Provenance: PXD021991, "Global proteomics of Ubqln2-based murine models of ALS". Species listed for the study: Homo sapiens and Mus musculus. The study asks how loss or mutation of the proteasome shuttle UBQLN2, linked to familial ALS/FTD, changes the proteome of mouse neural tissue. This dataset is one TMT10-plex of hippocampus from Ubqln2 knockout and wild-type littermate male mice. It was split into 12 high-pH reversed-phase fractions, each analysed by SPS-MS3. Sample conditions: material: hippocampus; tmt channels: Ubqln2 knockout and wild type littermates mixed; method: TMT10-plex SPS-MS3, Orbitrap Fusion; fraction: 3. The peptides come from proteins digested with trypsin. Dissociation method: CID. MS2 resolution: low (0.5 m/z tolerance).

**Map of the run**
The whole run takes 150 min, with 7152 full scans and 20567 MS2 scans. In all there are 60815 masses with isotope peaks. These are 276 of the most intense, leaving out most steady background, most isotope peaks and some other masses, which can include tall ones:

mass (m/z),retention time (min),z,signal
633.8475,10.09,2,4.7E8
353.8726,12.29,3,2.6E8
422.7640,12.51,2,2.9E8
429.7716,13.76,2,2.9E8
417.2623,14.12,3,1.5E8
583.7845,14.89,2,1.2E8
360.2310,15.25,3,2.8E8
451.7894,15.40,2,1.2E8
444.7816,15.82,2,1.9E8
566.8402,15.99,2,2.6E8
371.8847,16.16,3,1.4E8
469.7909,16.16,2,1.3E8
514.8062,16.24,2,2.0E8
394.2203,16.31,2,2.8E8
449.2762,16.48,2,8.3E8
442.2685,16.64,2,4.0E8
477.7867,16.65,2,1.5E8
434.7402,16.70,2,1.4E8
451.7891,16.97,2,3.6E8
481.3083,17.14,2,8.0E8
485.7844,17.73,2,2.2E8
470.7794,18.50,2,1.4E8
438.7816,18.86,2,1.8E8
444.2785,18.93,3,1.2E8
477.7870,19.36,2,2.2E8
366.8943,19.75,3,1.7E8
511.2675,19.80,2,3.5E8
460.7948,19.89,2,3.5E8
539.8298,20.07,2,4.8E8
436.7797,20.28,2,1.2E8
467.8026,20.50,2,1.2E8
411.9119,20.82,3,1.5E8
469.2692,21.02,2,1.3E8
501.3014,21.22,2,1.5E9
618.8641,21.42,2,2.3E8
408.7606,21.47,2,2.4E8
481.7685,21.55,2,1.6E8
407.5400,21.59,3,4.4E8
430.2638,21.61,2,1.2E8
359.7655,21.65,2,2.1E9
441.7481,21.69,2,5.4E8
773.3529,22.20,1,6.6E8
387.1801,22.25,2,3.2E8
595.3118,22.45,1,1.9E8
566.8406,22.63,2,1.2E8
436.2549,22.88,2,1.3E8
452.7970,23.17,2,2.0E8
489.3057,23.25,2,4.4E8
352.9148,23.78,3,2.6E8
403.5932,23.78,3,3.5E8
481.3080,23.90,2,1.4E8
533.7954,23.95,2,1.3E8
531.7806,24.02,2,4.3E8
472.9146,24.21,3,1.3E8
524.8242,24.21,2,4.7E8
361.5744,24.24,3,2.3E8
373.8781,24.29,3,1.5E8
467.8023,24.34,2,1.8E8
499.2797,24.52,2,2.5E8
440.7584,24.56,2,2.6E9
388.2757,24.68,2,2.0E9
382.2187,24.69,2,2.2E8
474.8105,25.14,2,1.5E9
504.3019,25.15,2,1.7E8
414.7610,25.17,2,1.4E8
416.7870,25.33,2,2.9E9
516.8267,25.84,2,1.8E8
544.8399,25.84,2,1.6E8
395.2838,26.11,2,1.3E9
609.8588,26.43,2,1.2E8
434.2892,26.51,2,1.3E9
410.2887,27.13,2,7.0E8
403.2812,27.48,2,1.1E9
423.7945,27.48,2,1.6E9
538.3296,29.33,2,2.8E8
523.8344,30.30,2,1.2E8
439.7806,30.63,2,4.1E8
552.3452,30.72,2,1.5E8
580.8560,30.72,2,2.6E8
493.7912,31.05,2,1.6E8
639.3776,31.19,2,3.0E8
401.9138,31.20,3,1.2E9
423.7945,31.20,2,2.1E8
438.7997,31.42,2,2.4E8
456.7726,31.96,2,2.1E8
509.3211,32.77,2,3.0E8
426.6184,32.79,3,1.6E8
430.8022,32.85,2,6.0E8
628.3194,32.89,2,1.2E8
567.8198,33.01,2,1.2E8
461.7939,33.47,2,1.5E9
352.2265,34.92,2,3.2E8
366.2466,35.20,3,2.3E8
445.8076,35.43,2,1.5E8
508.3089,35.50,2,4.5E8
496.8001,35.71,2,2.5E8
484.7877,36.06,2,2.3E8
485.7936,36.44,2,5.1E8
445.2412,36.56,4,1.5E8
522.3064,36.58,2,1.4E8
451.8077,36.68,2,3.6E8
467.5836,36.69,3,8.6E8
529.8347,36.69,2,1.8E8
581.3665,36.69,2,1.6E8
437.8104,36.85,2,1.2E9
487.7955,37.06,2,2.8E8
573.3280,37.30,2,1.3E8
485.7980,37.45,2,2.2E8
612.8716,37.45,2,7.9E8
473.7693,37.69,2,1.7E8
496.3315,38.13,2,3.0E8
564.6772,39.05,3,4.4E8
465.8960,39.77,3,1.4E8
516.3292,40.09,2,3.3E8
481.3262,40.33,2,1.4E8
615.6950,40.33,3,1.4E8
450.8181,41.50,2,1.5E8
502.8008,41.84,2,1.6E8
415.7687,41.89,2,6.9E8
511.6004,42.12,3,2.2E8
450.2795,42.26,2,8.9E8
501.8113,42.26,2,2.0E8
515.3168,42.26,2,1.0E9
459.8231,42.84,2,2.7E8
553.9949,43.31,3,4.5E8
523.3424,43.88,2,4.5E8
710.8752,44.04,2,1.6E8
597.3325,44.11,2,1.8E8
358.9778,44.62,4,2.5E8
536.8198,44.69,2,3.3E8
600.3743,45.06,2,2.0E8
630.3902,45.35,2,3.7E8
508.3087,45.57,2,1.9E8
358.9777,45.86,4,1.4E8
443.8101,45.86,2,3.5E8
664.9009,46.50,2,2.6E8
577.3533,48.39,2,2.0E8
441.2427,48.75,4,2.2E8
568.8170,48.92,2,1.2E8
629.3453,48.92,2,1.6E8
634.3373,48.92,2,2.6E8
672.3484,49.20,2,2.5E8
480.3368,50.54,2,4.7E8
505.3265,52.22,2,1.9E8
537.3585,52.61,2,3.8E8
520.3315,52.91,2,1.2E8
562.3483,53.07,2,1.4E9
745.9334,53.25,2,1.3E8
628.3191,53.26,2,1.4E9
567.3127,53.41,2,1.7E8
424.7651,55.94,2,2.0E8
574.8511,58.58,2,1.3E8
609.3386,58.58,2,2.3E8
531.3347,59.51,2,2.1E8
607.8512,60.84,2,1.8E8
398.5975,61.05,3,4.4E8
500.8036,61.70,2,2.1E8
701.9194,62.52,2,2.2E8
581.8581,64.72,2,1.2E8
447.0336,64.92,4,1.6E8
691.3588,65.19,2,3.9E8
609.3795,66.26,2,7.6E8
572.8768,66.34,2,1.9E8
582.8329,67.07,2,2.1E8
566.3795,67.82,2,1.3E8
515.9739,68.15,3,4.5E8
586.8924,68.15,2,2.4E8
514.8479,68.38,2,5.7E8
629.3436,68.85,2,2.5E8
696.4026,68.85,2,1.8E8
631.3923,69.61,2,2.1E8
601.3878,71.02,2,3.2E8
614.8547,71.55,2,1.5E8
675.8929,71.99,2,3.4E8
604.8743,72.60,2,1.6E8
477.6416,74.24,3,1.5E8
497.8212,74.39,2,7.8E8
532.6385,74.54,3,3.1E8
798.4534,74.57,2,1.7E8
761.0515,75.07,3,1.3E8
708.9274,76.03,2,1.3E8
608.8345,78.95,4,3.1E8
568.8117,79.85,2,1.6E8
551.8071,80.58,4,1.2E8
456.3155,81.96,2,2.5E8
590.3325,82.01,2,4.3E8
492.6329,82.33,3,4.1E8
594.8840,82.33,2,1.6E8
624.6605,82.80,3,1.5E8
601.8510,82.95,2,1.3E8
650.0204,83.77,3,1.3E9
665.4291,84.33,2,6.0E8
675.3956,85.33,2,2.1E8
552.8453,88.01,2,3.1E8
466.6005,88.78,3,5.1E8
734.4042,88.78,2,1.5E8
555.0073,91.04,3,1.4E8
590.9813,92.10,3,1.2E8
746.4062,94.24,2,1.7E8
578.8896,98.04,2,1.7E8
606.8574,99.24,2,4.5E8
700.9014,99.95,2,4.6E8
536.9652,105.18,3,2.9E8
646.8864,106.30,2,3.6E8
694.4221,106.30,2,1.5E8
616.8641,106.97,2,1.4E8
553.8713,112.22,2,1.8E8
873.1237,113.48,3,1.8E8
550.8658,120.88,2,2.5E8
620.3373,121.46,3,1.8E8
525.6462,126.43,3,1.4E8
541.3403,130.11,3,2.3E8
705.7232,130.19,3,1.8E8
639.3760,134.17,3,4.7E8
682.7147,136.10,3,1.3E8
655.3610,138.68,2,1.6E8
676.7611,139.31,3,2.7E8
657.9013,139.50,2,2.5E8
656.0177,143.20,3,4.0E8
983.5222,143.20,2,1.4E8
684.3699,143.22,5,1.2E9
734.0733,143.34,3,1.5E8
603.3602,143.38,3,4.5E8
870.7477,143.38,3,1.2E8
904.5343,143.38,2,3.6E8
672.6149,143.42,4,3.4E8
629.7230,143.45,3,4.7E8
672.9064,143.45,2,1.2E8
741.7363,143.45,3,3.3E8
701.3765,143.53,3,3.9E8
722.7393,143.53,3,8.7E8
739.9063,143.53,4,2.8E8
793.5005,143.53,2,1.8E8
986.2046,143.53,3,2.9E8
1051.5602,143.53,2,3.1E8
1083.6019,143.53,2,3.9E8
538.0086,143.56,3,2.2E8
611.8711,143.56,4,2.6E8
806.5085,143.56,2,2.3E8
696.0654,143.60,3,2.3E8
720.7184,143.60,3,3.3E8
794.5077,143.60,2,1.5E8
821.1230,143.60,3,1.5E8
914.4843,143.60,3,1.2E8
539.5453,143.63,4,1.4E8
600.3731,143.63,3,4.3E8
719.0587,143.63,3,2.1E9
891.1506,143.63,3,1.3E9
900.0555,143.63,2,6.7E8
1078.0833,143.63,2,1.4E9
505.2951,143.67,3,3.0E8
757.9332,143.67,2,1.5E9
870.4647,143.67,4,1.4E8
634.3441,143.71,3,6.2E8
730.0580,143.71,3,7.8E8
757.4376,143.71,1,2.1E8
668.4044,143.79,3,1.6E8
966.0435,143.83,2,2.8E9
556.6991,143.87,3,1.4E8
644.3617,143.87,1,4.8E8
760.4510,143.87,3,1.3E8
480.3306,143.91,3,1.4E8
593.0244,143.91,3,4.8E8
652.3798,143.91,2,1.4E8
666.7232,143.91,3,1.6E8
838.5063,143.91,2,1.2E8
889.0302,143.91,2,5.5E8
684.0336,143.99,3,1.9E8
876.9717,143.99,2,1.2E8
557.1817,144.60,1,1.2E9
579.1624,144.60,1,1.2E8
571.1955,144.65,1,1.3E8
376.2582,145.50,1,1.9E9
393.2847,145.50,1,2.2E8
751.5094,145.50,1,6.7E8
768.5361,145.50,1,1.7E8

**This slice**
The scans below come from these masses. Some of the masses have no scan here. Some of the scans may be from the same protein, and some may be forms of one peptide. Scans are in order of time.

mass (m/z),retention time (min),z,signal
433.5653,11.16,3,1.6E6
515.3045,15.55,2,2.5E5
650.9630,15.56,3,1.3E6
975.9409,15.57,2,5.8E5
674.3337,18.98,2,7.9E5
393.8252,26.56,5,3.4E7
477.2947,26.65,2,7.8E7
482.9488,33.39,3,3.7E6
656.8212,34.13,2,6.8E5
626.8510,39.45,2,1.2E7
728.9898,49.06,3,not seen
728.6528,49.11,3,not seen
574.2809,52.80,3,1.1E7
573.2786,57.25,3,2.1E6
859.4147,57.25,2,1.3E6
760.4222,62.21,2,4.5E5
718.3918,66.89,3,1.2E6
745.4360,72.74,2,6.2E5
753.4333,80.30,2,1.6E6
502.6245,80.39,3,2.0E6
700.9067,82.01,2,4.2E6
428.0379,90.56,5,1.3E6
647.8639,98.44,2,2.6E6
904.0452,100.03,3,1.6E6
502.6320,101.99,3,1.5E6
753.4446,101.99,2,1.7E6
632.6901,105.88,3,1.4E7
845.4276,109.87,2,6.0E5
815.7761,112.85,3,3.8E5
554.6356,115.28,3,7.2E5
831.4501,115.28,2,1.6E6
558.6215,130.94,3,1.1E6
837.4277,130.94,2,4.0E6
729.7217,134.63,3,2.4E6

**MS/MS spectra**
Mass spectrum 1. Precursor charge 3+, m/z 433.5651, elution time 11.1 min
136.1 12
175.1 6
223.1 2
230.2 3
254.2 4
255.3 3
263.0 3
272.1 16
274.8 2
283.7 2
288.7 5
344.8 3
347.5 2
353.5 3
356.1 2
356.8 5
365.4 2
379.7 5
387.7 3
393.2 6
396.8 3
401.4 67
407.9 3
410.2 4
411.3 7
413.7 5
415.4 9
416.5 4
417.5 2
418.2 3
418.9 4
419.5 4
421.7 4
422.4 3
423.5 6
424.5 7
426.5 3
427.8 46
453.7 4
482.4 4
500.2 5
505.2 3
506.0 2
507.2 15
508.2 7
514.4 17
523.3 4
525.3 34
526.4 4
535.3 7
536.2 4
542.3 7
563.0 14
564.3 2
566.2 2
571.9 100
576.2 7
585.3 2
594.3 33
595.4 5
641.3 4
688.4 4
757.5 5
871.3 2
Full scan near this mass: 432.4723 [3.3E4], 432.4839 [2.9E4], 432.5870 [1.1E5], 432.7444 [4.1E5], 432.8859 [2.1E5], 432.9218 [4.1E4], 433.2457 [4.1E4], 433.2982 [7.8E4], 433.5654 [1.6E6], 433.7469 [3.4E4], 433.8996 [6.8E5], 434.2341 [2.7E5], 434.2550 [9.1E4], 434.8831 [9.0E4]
Fragment matches:
y(1) +R	175.1
y(2) +P	272.1
y(4) +NR	542.3
y(7) 2+ +NSY	453.7
b(1) +[+229.1629]-Y	393.2
b(2) +N	507.2
b(3) +S	594.3
b(5) +YN	871.3
b(6) 2+ +R	514.4
b(7) 2+ +P	563.0
y(3)-H2O	410.2
y(4)-NH3	525.3
a(3)	566.2
precursor-H2O 3+	427.8
Y immonium	136.1
b(2) 13C	508.2
y(4)-NH3 13C	526.4
b(3) 13C	595.4
First choice: [+229.1629]-YNSYNRPR
Confidence in the match: 99%

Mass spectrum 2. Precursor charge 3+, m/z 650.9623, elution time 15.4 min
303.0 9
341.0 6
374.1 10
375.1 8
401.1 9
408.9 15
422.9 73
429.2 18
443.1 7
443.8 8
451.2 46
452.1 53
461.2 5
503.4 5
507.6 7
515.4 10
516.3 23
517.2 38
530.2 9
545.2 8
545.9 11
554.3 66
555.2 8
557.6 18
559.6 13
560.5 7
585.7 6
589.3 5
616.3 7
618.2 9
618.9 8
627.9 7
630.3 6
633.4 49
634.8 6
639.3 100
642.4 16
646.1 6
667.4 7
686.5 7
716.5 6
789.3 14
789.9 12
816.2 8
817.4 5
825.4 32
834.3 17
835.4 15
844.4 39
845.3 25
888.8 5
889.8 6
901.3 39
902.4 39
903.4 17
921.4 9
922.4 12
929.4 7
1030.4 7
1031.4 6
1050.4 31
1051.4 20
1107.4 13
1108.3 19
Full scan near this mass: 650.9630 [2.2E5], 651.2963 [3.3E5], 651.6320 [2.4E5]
Fragment matches:
y(2) +QR	303.0
y(3) +A	374.1
y(5) +DE	618.2
y(7) +PE	844.4
y(7) 2+	422.9
y(8) +G	901.3
y(8) 2+	451.2
y(9) +E	1030.4
y(10) 2+ +S	559.6
b(6)	834.3
b(7) +S	921.4
b(8) +E	1050.4
b(9) +G	1107.4
b(9) 2+	554.3
b(11) 2+ +PE	667.4
b(13) 2+ +DE	789.3
b(15) 2+ +AQ	888.8
b(9)-H2O 2+	545.2
y(7) 13C	845.3
b(8) 13C	1051.4
First choice: [+229.1629]-TEADSTSEGPEDEAQR
Confidence in the match: 99%

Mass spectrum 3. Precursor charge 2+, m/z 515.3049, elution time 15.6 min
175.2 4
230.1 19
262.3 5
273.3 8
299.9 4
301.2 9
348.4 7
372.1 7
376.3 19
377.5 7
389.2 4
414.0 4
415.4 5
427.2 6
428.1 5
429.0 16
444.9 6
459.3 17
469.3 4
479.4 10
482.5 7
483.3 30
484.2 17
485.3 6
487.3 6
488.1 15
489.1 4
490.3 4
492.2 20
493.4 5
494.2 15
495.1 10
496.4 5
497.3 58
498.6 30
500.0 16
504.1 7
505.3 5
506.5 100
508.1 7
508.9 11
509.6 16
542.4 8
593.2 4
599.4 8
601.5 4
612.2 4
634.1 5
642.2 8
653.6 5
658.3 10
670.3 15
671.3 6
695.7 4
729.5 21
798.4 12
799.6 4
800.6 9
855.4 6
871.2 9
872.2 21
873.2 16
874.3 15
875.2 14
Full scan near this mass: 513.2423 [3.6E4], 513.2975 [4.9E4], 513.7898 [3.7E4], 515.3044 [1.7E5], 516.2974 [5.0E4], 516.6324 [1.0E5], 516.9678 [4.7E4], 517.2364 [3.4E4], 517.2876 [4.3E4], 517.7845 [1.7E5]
Fragment matches:
y(1) +R	175.2
y(5)	488.1
y(7) +GL	658.3
y(8) +A	729.5
b(2) +[+229.1629]-AA	372.1
b(3) +G	429.0
b(4) +L	542.4
b(5) +G	599.4
b(6) +A	670.3
b(7) +Q	798.4
b(8) +G	855.4
y(4)-NH3	414.0
b(1) or y(6) 2+	301.2
precursor-H2O 2+	506.5
y(5) 13C	489.1
b(6) 13C	671.3
b(7) 13C	799.6
First choice: [+229.1629]-AAGLGAQGR
Confidence in the match: 99%

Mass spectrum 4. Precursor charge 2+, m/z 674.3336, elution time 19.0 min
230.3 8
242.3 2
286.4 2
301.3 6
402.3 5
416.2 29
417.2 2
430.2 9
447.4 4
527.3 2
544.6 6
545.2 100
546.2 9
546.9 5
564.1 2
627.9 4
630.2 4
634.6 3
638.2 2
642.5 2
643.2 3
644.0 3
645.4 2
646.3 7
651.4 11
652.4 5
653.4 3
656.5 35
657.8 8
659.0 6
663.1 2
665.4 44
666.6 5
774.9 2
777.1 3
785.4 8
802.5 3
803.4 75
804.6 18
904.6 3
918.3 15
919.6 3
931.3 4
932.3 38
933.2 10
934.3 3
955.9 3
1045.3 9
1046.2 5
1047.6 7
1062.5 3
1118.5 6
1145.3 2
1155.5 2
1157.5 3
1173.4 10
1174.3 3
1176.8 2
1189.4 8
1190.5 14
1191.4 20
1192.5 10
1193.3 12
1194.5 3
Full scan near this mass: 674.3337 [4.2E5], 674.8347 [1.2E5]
Fragment matches:
y(3) +LQR	416.2
y(6) +EEE	803.4
y(7) +D	918.3
y(8) +E	1047.6
b(2) +[+229.1629]-AE	430.2
b(6)	932.3
b(7) +L	1045.3
b(8) +Q	1173.4
b(8)-H2O	1155.5
a(4)	646.3
y(4) or b(3)	545.2
b(5)-H2O or y(6)-H2O	785.4
precursor-H2O 2+	665.4
y(3) 13C	417.2
y(6) 13C	804.6
b(6) 13C	933.2
b(7) 13C	1046.2
b(8) 13C	1174.3
First choice: [+229.1629]-AEDEEELQR
Confidence in the match: 99%

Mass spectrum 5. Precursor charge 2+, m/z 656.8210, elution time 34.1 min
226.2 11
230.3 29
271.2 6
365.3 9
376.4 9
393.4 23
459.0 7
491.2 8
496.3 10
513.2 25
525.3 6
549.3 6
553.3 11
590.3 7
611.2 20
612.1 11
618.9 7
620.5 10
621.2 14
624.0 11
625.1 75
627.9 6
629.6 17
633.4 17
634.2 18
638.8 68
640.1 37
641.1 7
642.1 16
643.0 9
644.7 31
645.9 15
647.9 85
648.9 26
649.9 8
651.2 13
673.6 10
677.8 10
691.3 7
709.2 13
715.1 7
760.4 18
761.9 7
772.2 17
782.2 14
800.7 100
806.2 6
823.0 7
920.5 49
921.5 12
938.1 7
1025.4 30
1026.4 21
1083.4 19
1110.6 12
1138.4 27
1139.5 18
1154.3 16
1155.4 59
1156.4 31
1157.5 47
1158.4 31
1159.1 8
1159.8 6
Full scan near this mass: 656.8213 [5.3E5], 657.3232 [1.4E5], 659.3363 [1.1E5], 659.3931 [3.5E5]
Fragment matches:
y(4)	513.2
y(6) +SC[+57.0215]	760.4
y(7) +C[+57.0215]	920.5
b(1) +[+229.1629]-Y	393.4
b(2) +C[+57.0215]	553.3
b(3) +S	640.1
b(6) +C[+57.0215]PQ	1025.4
b(7) +L	1138.4
y(2)-NH3	271.2
y(4)-NH3	496.3
b(4)-H2O	782.2
a(1)	365.3
a(2)	525.3
precursor-H2O 2+	647.9
b(3) 13C	641.1
y(7) 13C	921.5
b(6) 13C	1026.4
b(7) 13C	1139.5
First choice: [+229.1629]-YC[+57.0215]SC[+57.0215]PQLR
Confidence in the match: 90%

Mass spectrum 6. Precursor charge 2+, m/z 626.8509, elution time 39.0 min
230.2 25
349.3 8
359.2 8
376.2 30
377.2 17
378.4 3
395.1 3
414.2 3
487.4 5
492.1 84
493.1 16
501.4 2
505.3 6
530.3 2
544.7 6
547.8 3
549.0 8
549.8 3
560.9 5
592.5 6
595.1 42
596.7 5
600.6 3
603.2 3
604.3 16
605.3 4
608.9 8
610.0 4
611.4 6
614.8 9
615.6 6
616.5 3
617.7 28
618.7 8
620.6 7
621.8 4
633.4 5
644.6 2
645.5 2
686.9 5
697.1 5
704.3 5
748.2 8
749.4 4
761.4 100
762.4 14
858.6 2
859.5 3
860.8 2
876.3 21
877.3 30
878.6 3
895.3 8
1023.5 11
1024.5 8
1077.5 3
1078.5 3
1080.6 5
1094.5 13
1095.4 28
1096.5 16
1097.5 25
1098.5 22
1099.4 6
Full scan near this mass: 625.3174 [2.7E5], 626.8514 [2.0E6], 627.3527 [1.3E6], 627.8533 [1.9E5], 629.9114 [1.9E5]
Fragment matches:
y(1) +K[+229.1629]	376.2
y(2) +E	505.3
y(3) +Q	633.4
y(4) +A	704.3
y(5) +G	761.4
y(6) +D	876.3
b(2) +[+229.1629]-FD	492.1
b(5) +GAQ	748.2
b(6) +E	877.3
y(1)-NH3	359.2
a(1)	349.3
precursor-H2O 2+	617.7
b(2) 13C	493.1
b(5) 13C	749.4
y(5) 13C	762.4
First choice: [+229.1629]-FDGAQEK[+229.1629]
Confidence in the match: 99%

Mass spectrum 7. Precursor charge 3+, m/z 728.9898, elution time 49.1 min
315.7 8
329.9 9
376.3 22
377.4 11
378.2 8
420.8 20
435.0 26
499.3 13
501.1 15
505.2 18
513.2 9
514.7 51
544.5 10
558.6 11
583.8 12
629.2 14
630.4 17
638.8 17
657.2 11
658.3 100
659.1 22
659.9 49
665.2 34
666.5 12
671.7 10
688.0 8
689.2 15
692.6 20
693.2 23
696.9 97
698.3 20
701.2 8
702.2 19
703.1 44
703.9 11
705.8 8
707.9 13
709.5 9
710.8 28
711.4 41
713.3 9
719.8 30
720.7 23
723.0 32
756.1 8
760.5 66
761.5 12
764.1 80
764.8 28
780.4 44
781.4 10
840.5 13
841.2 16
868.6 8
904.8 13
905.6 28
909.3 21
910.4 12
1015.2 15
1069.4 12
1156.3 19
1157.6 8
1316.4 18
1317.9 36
Fragment matches:
y(1) +K[+229.1629]	376.3
y(2) +E	505.2
y(3) +C[+57.0215]	665.2
y(4) +D	780.4
y(5) +E	909.3
y(6) +C[+57.0215]	1069.4
y(7) +S	1156.3
y(8) +C[+57.0215]	1316.4
y(10) 2+ +PL	764.1
b(3) +[+229.1629]-MC[+57.0215]H	658.3
b(3) 2+	329.9
b(4) 2+ +P	378.2
b(5) +L	868.6
b(5) 2+	435.0
b(6) 2+ +C[+57.0215]	514.7
b(7) 2+ +S	558.6
b(9) 2+ +C[+57.0215]E	703.1
b(10) 2+ +D	760.5
b(12) 2+ +C[+57.0215]E	904.8
b(8)-H2O 2+	629.2
a(3)	630.4
b(11) 2+ or a(5)	840.5
precursor-H2O 3+	723.0
b(3) 13C	659.1
y(4) 13C	781.4
y(5) 13C	910.4
First choice: [+229.1629]-MC[+57.0215]HPLC[+57.0215]SC[+57.0215]EDC[+57.0215]EK[+229.1629] via the M+1 peak
Confidence in the match: 99%

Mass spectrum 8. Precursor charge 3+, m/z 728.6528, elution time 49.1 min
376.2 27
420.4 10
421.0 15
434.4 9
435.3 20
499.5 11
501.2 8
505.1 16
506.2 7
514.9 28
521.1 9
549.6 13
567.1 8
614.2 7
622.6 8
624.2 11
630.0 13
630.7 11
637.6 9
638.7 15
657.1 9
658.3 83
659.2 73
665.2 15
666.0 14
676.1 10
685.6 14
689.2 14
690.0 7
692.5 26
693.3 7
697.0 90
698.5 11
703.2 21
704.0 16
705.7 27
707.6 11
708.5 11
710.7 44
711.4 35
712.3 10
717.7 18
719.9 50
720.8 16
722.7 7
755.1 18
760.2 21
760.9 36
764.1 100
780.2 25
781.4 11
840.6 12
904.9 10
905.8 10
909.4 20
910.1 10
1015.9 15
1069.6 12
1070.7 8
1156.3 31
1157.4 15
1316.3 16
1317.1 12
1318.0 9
Fragment matches:
y(1) +K[+229.1629]	376.2
y(2) +E	505.1
y(3) +C[+57.0215]	665.2
y(4) +D	780.2
y(5) +E	909.4
y(7) +SC[+57.0215]	1156.3
y(8) +C[+57.0215]	1316.3
y(10) 2+ +PL	764.1
b(2) +[+229.1629]-MC[+57.0215]	521.1
b(3) +H	658.3
b(4) +P	755.1
b(6) 2+ +LC[+57.0215]	514.9
b(9) 2+ +SC[+57.0215]E	703.2
b(10) 2+ +D	760.2
b(11) 2+ +C[+57.0215]	840.6
b(12) 2+ +E	904.9
precursor-H2O 3+	722.7
y(2) 13C	506.2
y(7) 13C	1157.4
First choice: [+229.1629]-MC[+57.0215]HPLC[+57.0215]SC[+57.0215]EDC[+57.0215]EK[+229.1629]
Confidence in the match: 99%

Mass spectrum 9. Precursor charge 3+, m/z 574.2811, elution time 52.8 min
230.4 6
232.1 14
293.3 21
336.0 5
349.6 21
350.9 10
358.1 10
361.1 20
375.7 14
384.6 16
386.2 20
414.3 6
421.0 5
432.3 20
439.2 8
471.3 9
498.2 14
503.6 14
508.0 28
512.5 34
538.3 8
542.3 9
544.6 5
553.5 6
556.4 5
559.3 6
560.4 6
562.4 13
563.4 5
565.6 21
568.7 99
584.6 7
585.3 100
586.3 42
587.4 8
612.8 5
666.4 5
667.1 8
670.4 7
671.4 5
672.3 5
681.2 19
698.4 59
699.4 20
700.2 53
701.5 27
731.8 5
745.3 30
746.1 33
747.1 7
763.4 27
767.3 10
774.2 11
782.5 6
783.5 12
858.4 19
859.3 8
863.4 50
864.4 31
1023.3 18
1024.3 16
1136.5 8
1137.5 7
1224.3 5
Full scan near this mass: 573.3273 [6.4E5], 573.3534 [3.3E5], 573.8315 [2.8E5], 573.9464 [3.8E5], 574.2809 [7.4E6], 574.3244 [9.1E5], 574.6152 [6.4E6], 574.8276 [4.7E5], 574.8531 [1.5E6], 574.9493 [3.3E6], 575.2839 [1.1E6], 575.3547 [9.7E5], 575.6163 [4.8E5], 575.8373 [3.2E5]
Fragment matches:
y(2) +GR	232.1
y(3) +E	361.1
y(4) +H	498.2
y(6) +DS	700.2
y(6) 2+	350.9
y(7) +Y	863.4
y(7) 2+	432.3
y(8) +C[+57.0215]	1023.3
y(8) 2+	512.5
b(2) +[+229.1629]-AL	414.3
b(3) +G	471.3
b(5) +NI	698.4
b(6) +C[+57.0215]	858.4
b(11) 2+	745.3
b(12) 2+ +G	774.2
a(2)	386.2
a(5)	670.4
y(5) 2+ or b(4) 2+	293.3
y(9) 2+ or b(8) 2+	568.7
b(4) or y(5)	585.3
b(10) 2+ or b(5)-NH3	681.2
b(8) or y(9)	1136.5
b(5) 13C	699.4
b(6) 13C	859.3
y(7) 13C	864.4
First choice: [+229.1629]-ALGNIC[+57.0215]YDSHEGR
Confidence in the match: 99%

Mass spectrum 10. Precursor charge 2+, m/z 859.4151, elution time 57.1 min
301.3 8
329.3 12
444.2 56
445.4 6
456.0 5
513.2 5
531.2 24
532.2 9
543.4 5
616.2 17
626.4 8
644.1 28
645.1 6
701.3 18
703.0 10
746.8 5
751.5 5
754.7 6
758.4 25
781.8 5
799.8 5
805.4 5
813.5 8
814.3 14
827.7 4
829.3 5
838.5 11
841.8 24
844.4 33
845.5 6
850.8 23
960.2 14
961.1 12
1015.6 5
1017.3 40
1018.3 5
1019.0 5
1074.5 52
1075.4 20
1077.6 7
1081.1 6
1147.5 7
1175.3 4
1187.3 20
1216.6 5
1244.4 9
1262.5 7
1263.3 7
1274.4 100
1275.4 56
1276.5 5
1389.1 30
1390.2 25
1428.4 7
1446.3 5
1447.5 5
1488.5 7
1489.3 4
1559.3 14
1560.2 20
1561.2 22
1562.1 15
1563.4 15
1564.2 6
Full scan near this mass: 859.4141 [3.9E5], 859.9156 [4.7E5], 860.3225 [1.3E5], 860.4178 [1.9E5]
Fragment matches:
y(4)	456.0
y(5) +S	543.4
y(6) +C[+57.0215]	703.0
y(8) +PC[+57.0215]	960.2
y(9) +G	1017.3
y(10) +G	1074.5
y(11) +L	1187.3
y(12) +S	1274.4
b(1) +[+229.1629]-V	329.3
b(2) +D	444.2
b(3) +S	531.2
b(4) +L	644.1
b(5) +G	701.3
b(6) +G	758.4
b(9) +PC[+57.0215]C[+57.0215]	1175.3
b(10) +S	1262.5
b(3)-H2O	513.2
b(4)-H2O	626.4
b(10)-H2O	1244.4
b(12)-H2O	1428.4
a(1)	301.3
a(4)	616.2
b(3) 13C	532.2
b(4) 13C	645.1
y(9) 13C	1018.3
y(10) 13C	1075.4
y(12) 13C	1275.4
First choice: [+229.1629]-VDSLGGPC[+57.0215]C[+57.0215]SPSPR
Confidence in the match: 99%

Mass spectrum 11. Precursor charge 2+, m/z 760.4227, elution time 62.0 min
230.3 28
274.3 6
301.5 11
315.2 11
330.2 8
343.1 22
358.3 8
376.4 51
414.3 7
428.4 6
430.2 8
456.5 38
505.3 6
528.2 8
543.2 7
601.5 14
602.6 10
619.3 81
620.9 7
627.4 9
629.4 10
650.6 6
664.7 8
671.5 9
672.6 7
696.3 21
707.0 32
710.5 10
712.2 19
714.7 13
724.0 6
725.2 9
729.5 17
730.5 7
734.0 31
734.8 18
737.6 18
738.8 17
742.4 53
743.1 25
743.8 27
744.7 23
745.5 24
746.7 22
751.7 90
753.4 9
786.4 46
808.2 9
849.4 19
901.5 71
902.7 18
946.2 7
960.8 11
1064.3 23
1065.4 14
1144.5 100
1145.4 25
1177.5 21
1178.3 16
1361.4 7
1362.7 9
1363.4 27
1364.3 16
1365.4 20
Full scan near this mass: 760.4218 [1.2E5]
Fragment matches:
y(1) +K[+229.1629]	376.4
y(3) +QD	619.3
y(4) +D	734.0
y(5) +D	849.4
y(7) +SQ	1064.3
y(8) +L	1177.5
b(1) +[+229.1629]-L	343.1
b(2) +L	456.5
b(3) +S	543.2
b(4) +Q	671.5
b(5) +D	786.4
b(6) +D	901.5
b(8) +QD	1144.5
y(1)-H2O	358.3
a(1)	315.2
a(2)	428.4
precursor-H2O 2+	751.7
y(7) 13C	1065.4
b(8) 13C	1145.4
y(8) 13C	1178.3
First choice: [+229.1629]-LLSQDDQDK[+229.1629]
Confidence in the match: 99%

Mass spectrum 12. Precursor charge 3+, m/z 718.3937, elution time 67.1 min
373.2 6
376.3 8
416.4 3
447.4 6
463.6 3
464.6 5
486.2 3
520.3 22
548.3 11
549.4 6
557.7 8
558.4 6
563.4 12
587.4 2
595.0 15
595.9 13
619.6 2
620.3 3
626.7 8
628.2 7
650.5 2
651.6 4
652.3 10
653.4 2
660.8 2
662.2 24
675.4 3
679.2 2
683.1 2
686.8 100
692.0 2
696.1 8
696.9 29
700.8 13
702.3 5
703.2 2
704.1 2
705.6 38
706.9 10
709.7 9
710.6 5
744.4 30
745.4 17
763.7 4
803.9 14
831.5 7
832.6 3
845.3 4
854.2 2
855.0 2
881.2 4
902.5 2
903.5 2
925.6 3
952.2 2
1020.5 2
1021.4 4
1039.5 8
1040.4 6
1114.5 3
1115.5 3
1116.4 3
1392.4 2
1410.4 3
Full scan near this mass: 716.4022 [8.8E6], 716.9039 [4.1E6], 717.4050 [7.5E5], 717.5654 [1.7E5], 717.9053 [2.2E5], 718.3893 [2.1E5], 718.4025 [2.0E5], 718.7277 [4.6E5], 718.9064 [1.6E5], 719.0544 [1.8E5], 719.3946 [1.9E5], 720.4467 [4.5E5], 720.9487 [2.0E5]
Fragment matches:
y(1) +K[+229.1629]	376.3
y(3) +TA	548.3
y(5) +PV	744.4
y(6) +S	831.5
y(7) +A	902.5
y(9) +PD	1114.5
y(9) 2+	557.7
b(4)	628.2
b(8)	1039.5
b(8) 2+	520.3
b(10) 2+ +PD	626.7
b(12) 2+ +AS	705.6
b(11) 2+ or y(11)-H2O 2+	662.2
y(5) 13C	745.4
y(6) 13C	832.6
b(8) 13C	1040.4
First choice: [+229.1629]-SHSSPSLNPDASPVTAK[+229.1629]
Confidence in the match: 99%

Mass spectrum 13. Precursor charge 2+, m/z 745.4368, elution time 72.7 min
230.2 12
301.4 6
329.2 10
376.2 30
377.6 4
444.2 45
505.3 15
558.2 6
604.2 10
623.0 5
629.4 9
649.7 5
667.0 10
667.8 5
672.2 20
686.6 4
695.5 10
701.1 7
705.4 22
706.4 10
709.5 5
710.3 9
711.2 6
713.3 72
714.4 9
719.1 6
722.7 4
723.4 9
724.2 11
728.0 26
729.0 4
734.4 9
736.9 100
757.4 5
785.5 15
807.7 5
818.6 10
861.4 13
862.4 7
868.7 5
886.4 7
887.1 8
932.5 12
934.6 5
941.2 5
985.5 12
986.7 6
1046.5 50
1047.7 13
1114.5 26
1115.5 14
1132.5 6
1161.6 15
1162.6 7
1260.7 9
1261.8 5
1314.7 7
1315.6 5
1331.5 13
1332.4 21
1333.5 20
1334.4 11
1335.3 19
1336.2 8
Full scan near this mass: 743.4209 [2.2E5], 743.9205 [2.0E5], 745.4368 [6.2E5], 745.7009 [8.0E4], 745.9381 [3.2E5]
Fragment matches:
y(1) +K[+229.1629]	376.2
y(2) +E	505.3
y(3) +V	604.2
y(4) +T	705.4
y(6) +NL	932.5
y(7) +N	1046.5
y(8) +D	1161.6
b(1) +[+229.1629]-V	329.2
b(2) +D	444.2
b(3) +N	558.2
b(4) +N	672.2
b(5) +L	785.5
b(6) +T	886.4
b(7) +V	985.5
b(8) +E	1114.5
a(5)	757.4
precursor-H2O 2+	736.9
y(4) 13C	706.4
b(7) 13C	986.7
b(8) 13C	1115.5
y(8) 13C	1162.6
First choice: [+229.1629]-VDNNLTVEK[+229.1629]
Confidence in the match: 99%

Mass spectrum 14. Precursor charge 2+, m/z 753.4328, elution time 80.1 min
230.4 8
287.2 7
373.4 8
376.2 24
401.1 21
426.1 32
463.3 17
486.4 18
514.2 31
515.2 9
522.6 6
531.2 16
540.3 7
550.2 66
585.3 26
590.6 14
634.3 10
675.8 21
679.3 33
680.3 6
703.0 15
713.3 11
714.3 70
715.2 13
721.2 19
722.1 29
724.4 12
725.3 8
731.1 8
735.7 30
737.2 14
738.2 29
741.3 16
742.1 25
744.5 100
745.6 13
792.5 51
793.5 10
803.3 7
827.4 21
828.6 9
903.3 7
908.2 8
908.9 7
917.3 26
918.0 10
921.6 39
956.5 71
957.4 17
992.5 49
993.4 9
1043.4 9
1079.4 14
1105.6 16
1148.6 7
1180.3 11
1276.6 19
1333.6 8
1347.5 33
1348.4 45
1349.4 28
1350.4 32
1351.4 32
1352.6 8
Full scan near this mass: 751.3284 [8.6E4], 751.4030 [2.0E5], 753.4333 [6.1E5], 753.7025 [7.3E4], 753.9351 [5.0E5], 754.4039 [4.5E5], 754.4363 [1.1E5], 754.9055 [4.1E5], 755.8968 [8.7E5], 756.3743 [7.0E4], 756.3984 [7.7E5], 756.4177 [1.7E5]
Fragment matches:
y(1) +K[+229.1629]	376.2
y(2) +S	463.3
y(3) +S	550.2
y(4) +E	679.3
y(5) +L	792.5
y(6) +E	921.6
y(7) +A	992.5
y(8) +L	1105.6
b(1) +[+229.1629]-G	287.2
b(2) +N	401.1
b(3) +L	514.2
b(4) +A	585.3
b(5) +E	714.3
b(6) +L	827.4
b(7) +E	956.5
b(8) +S	1043.4
y(6)-H2O	903.3
a(3)	486.4
precursor-H2O 2+	744.5
b(3) 13C	515.2
y(4) 13C	680.3
b(5) 13C	715.2
y(5) 13C	793.5
b(6) 13C	828.6
b(7) 13C	957.4
y(7) 13C	993.4
First choice: [+229.1629]-GNLAELESSK[+229.1629]
Confidence in the match: 99%

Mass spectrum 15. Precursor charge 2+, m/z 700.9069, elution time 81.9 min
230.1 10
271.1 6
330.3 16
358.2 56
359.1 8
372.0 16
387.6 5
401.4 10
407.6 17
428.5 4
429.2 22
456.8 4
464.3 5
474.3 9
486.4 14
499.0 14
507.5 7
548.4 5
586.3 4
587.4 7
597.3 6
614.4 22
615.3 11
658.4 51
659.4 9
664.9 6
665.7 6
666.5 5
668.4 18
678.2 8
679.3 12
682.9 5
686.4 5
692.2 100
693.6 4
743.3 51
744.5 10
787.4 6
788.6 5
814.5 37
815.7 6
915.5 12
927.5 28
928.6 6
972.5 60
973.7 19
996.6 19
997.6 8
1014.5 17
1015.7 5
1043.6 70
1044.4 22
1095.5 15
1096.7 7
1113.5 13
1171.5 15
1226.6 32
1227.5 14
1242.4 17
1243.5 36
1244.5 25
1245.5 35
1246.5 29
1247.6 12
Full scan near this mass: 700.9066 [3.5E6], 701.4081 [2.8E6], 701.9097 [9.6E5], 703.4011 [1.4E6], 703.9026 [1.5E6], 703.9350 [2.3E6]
Fragment matches:
y(4)	474.3
y(5) +L	587.4
y(6) +A	658.4
y(7) +E	787.4
y(8) +Q	915.5
y(9) +G	972.5
y(10) +A	1043.6
b(1) +[+229.1629]-Q	358.2
b(2) +A	429.2
b(4) +GQ	614.4
b(5) +E	743.3
b(6) +A	814.5
b(7) +L	927.5
b(8) +S	1014.5
b(9) +V	1113.5
b(10) +L	1226.6
y(2)-NH3	271.1
b(4)-NH3	597.3
b(8)-H2O	996.6
b(9)-H2O	1095.5
a(1)	330.3
a(4)	586.3
precursor-H2O 2+	692.2
b(1) 13C	359.1
b(4) 13C	615.3
y(6) 13C	659.4
b(5) 13C	744.5
b(7) 13C	928.6
b(8)-H2O 13C	997.6
b(8) 13C	1015.7
y(10) 13C	1044.4
b(10) 13C	1227.5
First choice: [+229.1629]-QAGQEALSVLR
Confidence in the match: 99%

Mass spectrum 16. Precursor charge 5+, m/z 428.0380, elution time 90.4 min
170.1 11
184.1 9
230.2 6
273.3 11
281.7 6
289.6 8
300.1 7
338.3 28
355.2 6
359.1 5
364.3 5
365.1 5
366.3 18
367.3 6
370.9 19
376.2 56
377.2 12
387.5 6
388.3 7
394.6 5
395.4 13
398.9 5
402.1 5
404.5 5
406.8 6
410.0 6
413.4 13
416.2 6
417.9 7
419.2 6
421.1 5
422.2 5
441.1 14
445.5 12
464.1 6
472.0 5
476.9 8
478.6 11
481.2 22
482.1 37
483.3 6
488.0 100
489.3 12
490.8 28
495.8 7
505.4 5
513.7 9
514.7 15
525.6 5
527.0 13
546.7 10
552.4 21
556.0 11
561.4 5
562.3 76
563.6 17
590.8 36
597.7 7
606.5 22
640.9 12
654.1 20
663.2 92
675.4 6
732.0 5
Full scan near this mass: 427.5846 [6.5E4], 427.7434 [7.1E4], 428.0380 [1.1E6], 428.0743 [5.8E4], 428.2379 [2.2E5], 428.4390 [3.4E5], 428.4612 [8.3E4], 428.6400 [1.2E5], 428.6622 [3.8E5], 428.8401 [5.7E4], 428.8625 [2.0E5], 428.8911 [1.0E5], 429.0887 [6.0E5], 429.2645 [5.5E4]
Fragment matches:
y(1) +K[+229.1629]	376.2
y(2) +W	562.3
y(3) +I	675.4
y(3) 2+	338.3
y(6) 2+ +TIH	513.7
y(10) 3+	514.7
y(11) 3+ +I	552.4
y(12) 3+ +D	590.8
b(1) 2+ +[+229.1629]-H	184.1
b(2) +D	482.1
b(7) 2+	556.0
b(8) 2+ +T	606.5
b(9) 2+ +I	663.2
b(10) 3+ +H	488.0
b(6)-H2O 2+	489.3
y(1) 13C	377.2
b(2) 13C	483.3
First choice: [+229.1629]-HDIRDEDTIHIWK[+229.1629]
Confidence in the match: 85%
Alternatives: anything else (15%)

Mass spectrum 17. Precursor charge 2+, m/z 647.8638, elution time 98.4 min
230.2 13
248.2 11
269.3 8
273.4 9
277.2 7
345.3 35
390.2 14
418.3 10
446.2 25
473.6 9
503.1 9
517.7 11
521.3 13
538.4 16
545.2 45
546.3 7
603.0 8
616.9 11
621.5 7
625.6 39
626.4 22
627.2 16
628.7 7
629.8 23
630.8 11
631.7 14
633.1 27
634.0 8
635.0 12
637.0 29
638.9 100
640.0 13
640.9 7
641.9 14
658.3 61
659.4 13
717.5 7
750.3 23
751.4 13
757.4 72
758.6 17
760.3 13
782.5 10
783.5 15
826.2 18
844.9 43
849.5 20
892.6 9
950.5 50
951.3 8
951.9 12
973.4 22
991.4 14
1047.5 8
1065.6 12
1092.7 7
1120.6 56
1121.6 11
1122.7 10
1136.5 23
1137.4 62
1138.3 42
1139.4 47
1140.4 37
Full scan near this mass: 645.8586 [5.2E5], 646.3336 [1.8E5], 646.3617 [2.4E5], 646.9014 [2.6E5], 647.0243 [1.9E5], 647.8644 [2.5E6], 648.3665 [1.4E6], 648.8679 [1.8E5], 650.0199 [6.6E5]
Fragment matches:
y(4)	538.4
y(6) +LV	750.3
y(7) +V	849.5
y(8) +T	950.5
b(1) +[+229.1629]-D	345.3
b(2) +T	446.2
b(3) +V	545.2
b(4) +L	658.3
b(5) +V	757.4
b(7) +SF	991.4
b(8) +E	1120.6
b(7)-H2O	973.4
a(2)	418.3
a(8)	1092.7
precursor-H2O 2+	638.9
b(3) 13C	546.3
b(4) 13C	659.4
y(6) 13C	751.4
b(5) 13C	758.6
b(8) 13C	1121.6
First choice: [+229.1629]-DTVLVSFER
Confidence in the match: 99%

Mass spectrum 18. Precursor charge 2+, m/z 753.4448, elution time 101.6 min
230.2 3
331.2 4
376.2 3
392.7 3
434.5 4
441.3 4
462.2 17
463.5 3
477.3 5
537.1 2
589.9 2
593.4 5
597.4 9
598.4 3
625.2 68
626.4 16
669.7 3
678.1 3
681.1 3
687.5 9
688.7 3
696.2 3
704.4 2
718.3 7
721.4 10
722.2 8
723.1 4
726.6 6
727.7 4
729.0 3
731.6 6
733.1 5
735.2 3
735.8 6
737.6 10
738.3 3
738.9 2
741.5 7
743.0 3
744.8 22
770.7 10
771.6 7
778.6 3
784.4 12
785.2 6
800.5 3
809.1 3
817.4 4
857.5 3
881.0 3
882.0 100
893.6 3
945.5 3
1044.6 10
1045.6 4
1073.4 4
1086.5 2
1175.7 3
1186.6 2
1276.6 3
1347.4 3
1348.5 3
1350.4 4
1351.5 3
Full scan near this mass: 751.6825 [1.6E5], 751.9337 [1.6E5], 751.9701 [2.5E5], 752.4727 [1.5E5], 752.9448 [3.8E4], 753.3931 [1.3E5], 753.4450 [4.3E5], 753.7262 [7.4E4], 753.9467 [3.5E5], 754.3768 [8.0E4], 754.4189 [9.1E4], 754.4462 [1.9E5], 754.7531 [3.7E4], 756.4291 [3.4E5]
Fragment matches:
y(1) +K[+229.1629]	376.2
y(2) +T	477.3
y(4) +PI	687.5
y(5) +P	784.4
y(5) 2+	392.7
y(6) 2+ +P	441.3
y(7) +Y	1044.6
y(8) +M	1175.7
b(1) +[+229.1629]-T	331.2
b(2) +M	462.2
b(3) +Y	625.2
b(4)-H2O	704.4
a(3)	597.4
b(3) 13C	626.4
y(4) 13C	688.7
y(5) 13C	785.2
y(7) 13C	1045.6
First choice: [+229.1629]-TMYPPPITK[+229.1629]
Confidence in the match: 99%

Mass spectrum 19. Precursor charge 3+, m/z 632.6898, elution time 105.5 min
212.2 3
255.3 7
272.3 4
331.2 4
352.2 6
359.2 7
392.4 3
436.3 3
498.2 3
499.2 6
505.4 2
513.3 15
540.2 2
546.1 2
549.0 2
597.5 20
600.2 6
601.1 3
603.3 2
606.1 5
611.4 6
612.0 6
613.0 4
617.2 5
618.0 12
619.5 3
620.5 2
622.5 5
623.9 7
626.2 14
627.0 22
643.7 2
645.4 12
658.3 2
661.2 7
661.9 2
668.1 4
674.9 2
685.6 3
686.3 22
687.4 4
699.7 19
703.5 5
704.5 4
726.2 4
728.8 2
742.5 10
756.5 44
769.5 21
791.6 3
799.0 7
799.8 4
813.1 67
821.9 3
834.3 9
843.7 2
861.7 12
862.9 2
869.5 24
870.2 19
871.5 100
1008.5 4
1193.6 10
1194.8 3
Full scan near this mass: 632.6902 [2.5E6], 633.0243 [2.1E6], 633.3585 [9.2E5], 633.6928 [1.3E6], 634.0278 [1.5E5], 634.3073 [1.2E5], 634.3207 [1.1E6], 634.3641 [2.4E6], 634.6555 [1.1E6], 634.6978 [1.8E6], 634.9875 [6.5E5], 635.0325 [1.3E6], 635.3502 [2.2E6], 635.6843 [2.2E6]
Fragment matches:
y(2) +PR	272.3
y(4) +LL	498.2
y(5) +F	645.4
y(7) +PE	871.5
y(7) 2+	436.3
y(9) 2+ +PQ	549.0
y(10) +P	1193.6
y(10) 2+	597.5
y(13) 2+ +STR	769.5
b(1) +[+229.1629]-E	359.2
b(4) +STR	703.5
b(7) 2+ +PPQ	513.3
b(9) 2+ +PE	626.2
b(10) 2+ +F	699.7
b(11) 2+ +L	756.5
b(12) 2+ +L	813.1
b(13) 2+ +P	861.7
b(4)-NH3	686.3
a(1)	331.2
a(6)	869.5
b(4)-NH3 13C	687.4
y(10) 13C	1194.8
First choice: [+229.1629]-ESTRPPQPEFLLPR
Confidence in the match: 99%

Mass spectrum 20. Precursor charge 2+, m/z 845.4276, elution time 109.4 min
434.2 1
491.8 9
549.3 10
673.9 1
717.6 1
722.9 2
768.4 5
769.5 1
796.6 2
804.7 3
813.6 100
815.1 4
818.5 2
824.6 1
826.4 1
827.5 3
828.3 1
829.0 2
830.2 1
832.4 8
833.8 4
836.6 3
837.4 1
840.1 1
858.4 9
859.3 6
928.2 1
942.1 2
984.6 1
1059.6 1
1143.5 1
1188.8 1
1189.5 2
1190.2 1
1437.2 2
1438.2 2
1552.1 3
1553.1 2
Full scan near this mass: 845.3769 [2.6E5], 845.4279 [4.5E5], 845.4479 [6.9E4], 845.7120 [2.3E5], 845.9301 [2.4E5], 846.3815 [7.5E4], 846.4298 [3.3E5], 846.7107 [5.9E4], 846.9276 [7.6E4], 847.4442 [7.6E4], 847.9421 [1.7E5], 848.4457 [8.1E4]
Fragment matches:
y(7)	858.4
b(6)	832.4
precursor-H2O 2+	836.6
y(7) 13C	859.3
First choice: [+229.1629]-GM[+15.9949]LGIDGFTNYTR
Confidence in the match: 90%

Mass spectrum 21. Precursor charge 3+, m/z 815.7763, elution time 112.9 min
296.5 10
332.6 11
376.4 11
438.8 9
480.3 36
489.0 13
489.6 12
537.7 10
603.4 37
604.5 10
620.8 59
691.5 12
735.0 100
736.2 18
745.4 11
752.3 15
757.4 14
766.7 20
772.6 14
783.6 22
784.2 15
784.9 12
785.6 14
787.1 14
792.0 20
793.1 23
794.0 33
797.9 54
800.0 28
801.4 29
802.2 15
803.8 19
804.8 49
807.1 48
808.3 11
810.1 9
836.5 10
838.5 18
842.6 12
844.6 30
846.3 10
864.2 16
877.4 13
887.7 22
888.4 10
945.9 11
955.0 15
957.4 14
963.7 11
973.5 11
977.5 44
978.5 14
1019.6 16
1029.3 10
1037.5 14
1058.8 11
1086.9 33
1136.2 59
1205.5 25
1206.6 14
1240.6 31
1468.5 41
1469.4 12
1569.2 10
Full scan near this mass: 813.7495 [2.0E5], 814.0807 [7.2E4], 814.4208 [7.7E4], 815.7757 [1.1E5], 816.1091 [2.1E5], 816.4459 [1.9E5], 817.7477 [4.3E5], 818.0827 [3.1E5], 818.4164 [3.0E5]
Fragment matches:
y(6)	757.4
y(7) +S	844.6
y(8) +L	957.4
y(11) +PEG	1240.6
y(11) 2+	620.8
y(13) +PM	1468.5
y(13) 2+	735.0
y(14) 2+ +T	785.6
b(4) 2+	332.6
b(6) 2+ +VL	438.8
b(7) +T	977.5
b(8) 2+ +P	537.7
b(9) +M	1205.5
b(9) 2+	603.4
b(13) 2+	801.4
b(16) 2+ +SQQ	973.5
b(17) 2+ +Q	1037.5
b(18) 2+ +V	1086.9
b(19) 2+ +V	1136.2
b(5)-H2O or b(12) 2+	745.4
b(7) 13C	978.5
b(9) 13C	1206.6
y(13) 13C	1469.4
First choice: [+229.1629]-HPEAVLTPMPEGLSQQQVVR
Confidence in the match: 99%

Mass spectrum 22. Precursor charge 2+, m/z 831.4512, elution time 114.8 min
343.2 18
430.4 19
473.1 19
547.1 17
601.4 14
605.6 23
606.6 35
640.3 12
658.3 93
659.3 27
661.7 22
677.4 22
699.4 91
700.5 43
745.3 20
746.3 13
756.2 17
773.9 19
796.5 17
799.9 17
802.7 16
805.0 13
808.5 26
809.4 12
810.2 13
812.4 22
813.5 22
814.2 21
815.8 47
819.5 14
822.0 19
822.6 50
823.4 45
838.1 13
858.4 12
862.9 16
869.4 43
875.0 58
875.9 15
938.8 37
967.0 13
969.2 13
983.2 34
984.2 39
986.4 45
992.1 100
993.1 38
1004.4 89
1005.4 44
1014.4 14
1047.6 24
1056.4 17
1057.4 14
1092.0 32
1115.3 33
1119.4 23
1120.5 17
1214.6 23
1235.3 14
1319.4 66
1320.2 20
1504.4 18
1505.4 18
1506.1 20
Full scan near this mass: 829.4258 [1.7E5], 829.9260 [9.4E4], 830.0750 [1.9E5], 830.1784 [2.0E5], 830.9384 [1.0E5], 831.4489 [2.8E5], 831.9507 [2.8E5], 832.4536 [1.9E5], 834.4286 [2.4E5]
Fragment matches:
y(5)	547.1
y(9)	1004.4
y(10) +D	1119.4
y(12) +SI	1319.4
b(1) +[+229.1629]-I	343.2
b(4) +SID	658.3
b(5) +S	745.3
b(6) +I	858.4
b(7) +Q	986.4
b(9) +EV	1214.6
b(4)-H2O	640.3
precursor-H2O 2+	822.6
precursor-NH3 2+	823.4
b(4) 13C	659.3
y(9) 13C	1005.4
y(10) 13C	1120.5
y(12) 13C	1320.2
First choice: [+229.1629]-ISIDSIQEVSEGR
Confidence in the match: 99%

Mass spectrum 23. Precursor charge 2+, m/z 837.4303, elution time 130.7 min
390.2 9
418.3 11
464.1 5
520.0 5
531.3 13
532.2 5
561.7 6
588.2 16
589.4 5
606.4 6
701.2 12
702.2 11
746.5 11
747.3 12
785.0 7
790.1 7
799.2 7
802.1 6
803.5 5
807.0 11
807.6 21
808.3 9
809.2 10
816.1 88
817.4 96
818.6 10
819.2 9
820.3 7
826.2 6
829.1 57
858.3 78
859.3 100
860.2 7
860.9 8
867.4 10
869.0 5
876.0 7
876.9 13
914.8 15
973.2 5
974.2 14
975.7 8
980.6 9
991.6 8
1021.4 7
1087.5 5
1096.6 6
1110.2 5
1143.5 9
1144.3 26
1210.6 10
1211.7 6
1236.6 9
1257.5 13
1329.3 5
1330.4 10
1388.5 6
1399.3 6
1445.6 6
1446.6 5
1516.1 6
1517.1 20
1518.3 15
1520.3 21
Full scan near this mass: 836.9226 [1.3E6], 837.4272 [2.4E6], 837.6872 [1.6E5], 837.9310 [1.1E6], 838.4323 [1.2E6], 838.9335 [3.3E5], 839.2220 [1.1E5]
Fragment matches:
y(7)	858.3
y(8) +D	973.2
y(10) +GI	1143.5
b(2) +[+229.1629]-GM	418.3
b(3) +L	531.3
b(4) +G	588.2
b(5) +I	701.2
b(6) +D	816.1
a(2)	390.2
b(3) 13C	532.2
b(4) 13C	589.4
First choice: [+229.1629]-GMLGIDGFTNYTR
Confidence in the match: 90%

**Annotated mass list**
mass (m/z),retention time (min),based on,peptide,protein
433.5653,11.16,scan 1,[+229.1629]-YNSYNRPR,Zc3h4
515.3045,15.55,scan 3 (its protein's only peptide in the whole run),[+229.1629]-AAGLGAQGR,Itpr3 (rests on one peptide)
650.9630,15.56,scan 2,[+229.1629]-TEADSTSEGPEDEAQR,Inf2
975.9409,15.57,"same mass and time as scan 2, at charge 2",[+229.1629]-TEADSTSEGPEDEAQR,Inf2
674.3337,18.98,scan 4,[+229.1629]-AEDEEELQR,Inf2
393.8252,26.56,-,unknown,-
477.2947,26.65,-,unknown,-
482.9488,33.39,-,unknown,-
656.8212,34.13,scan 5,[+229.1629]-YC[+57.0215]SC[+57.0215]PQLR,Unc79
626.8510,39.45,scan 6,[+229.1629]-FDGAQEK[+229.1629],Unc13a
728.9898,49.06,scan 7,[+229.1629]-MC[+57.0215]HPLC[+57.0215]SC[+57.0215]EDC[+57.0215]EK[+229.1629] via the M+1 peak,Ankrd27
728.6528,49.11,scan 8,[+229.1629]-MC[+57.0215]HPLC[+57.0215]SC[+57.0215]EDC[+57.0215]EK[+229.1629],Ankrd27
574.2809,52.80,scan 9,[+229.1629]-ALGNIC[+57.0215]YDSHEGR,Rap1gds1
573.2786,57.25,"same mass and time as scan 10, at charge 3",[+229.1629]-VDSLGGPC[+57.0215]C[+57.0215]SPSPR,Plch2 (or a close relative)
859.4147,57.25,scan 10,[+229.1629]-VDSLGGPC[+57.0215]C[+57.0215]SPSPR,Plch2 (or a close relative)
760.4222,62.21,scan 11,[+229.1629]-LLSQDDQDK[+229.1629],Ankrd27
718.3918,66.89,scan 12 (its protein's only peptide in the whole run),[+229.1629]-SHSSPSLNPDASPVTAK[+229.1629],Psd3 (rests on one peptide)
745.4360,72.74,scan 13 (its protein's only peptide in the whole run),[+229.1629]-VDNNLTVEK[+229.1629],Cdk13 (rests on one peptide)
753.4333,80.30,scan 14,[+229.1629]-GNLAELESSK[+229.1629],Rap1gds1
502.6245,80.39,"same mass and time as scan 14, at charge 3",[+229.1629]-GNLAELESSK[+229.1629],Rap1gds1
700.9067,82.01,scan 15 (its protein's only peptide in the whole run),[+229.1629]-QAGQEALSVLR,Hemk2 (rests on one peptide)
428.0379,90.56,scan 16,[+229.1629]-HDIRDEDTIHIWK[+229.1629],Plxnb2
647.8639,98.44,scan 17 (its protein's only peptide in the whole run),[+229.1629]-DTVLVSFER,Map4k2 (rests on one peptide)
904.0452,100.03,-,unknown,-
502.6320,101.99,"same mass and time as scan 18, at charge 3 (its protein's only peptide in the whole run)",[+229.1629]-TMYPPPITK[+229.1629],Elp1 (rests on one peptide)
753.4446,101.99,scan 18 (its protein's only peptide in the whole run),[+229.1629]-TMYPPPITK[+229.1629],Elp1 (rests on one peptide)
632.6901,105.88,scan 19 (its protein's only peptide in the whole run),[+229.1629]-ESTRPPQPEFLLPR,Atcay (rests on one peptide)
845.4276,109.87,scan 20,[+229.1629]-GM[+15.9949]LGIDGFTNYTR,Plch2 (or a close relative)
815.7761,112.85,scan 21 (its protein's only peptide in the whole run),[+229.1629]-HPEAVLTPMPEGLSQQQVVR,Arhgef10 (rests on one peptide)
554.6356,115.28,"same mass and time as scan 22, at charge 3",[+229.1629]-ISIDSIQEVSEGR,Plch2 (or a close relative)
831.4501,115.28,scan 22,[+229.1629]-ISIDSIQEVSEGR,Plch2 (or a close relative)
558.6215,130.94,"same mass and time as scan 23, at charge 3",[+229.1629]-GMLGIDGFTNYTR,Plch2 (or a close relative)
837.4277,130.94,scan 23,[+229.1629]-GMLGIDGFTNYTR,Plch2 (or a close relative)
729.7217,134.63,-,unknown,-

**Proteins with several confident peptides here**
- Scans 2 and 4: 2 peptides of Inverted formin-2 (Inf2, Q0GNC1). These scans cover residues 253-261 and 1168-1183 of its 1273 residues.
- Scans 7, 8 and 11: 2 peptides of Ankyrin repeat domain-containing protein 27 (Ankrd27, Q3UMR0). These scans cover residues 416-424 and 430-442 of its 1048 residues.
- Scans 9 and 14: 2 peptides of Rap1 GTPase-GDP dissociation stimulator 1 (Rap1gds1, E9Q912). These scans cover residues 112-124 and 207-216 of its 607 residues.
- Scans 10, 20, 22 and 23: 3 peptides of Isoform 2 of 1-phosphatidylinositol 4,5-bisphosphate phosphodiesterase eta-2 (Plch2, A2AP18-2). These scans cover residues 165-177, 372-384 and 1143-1156 of its 1238 residues. Each could also come from a close relative.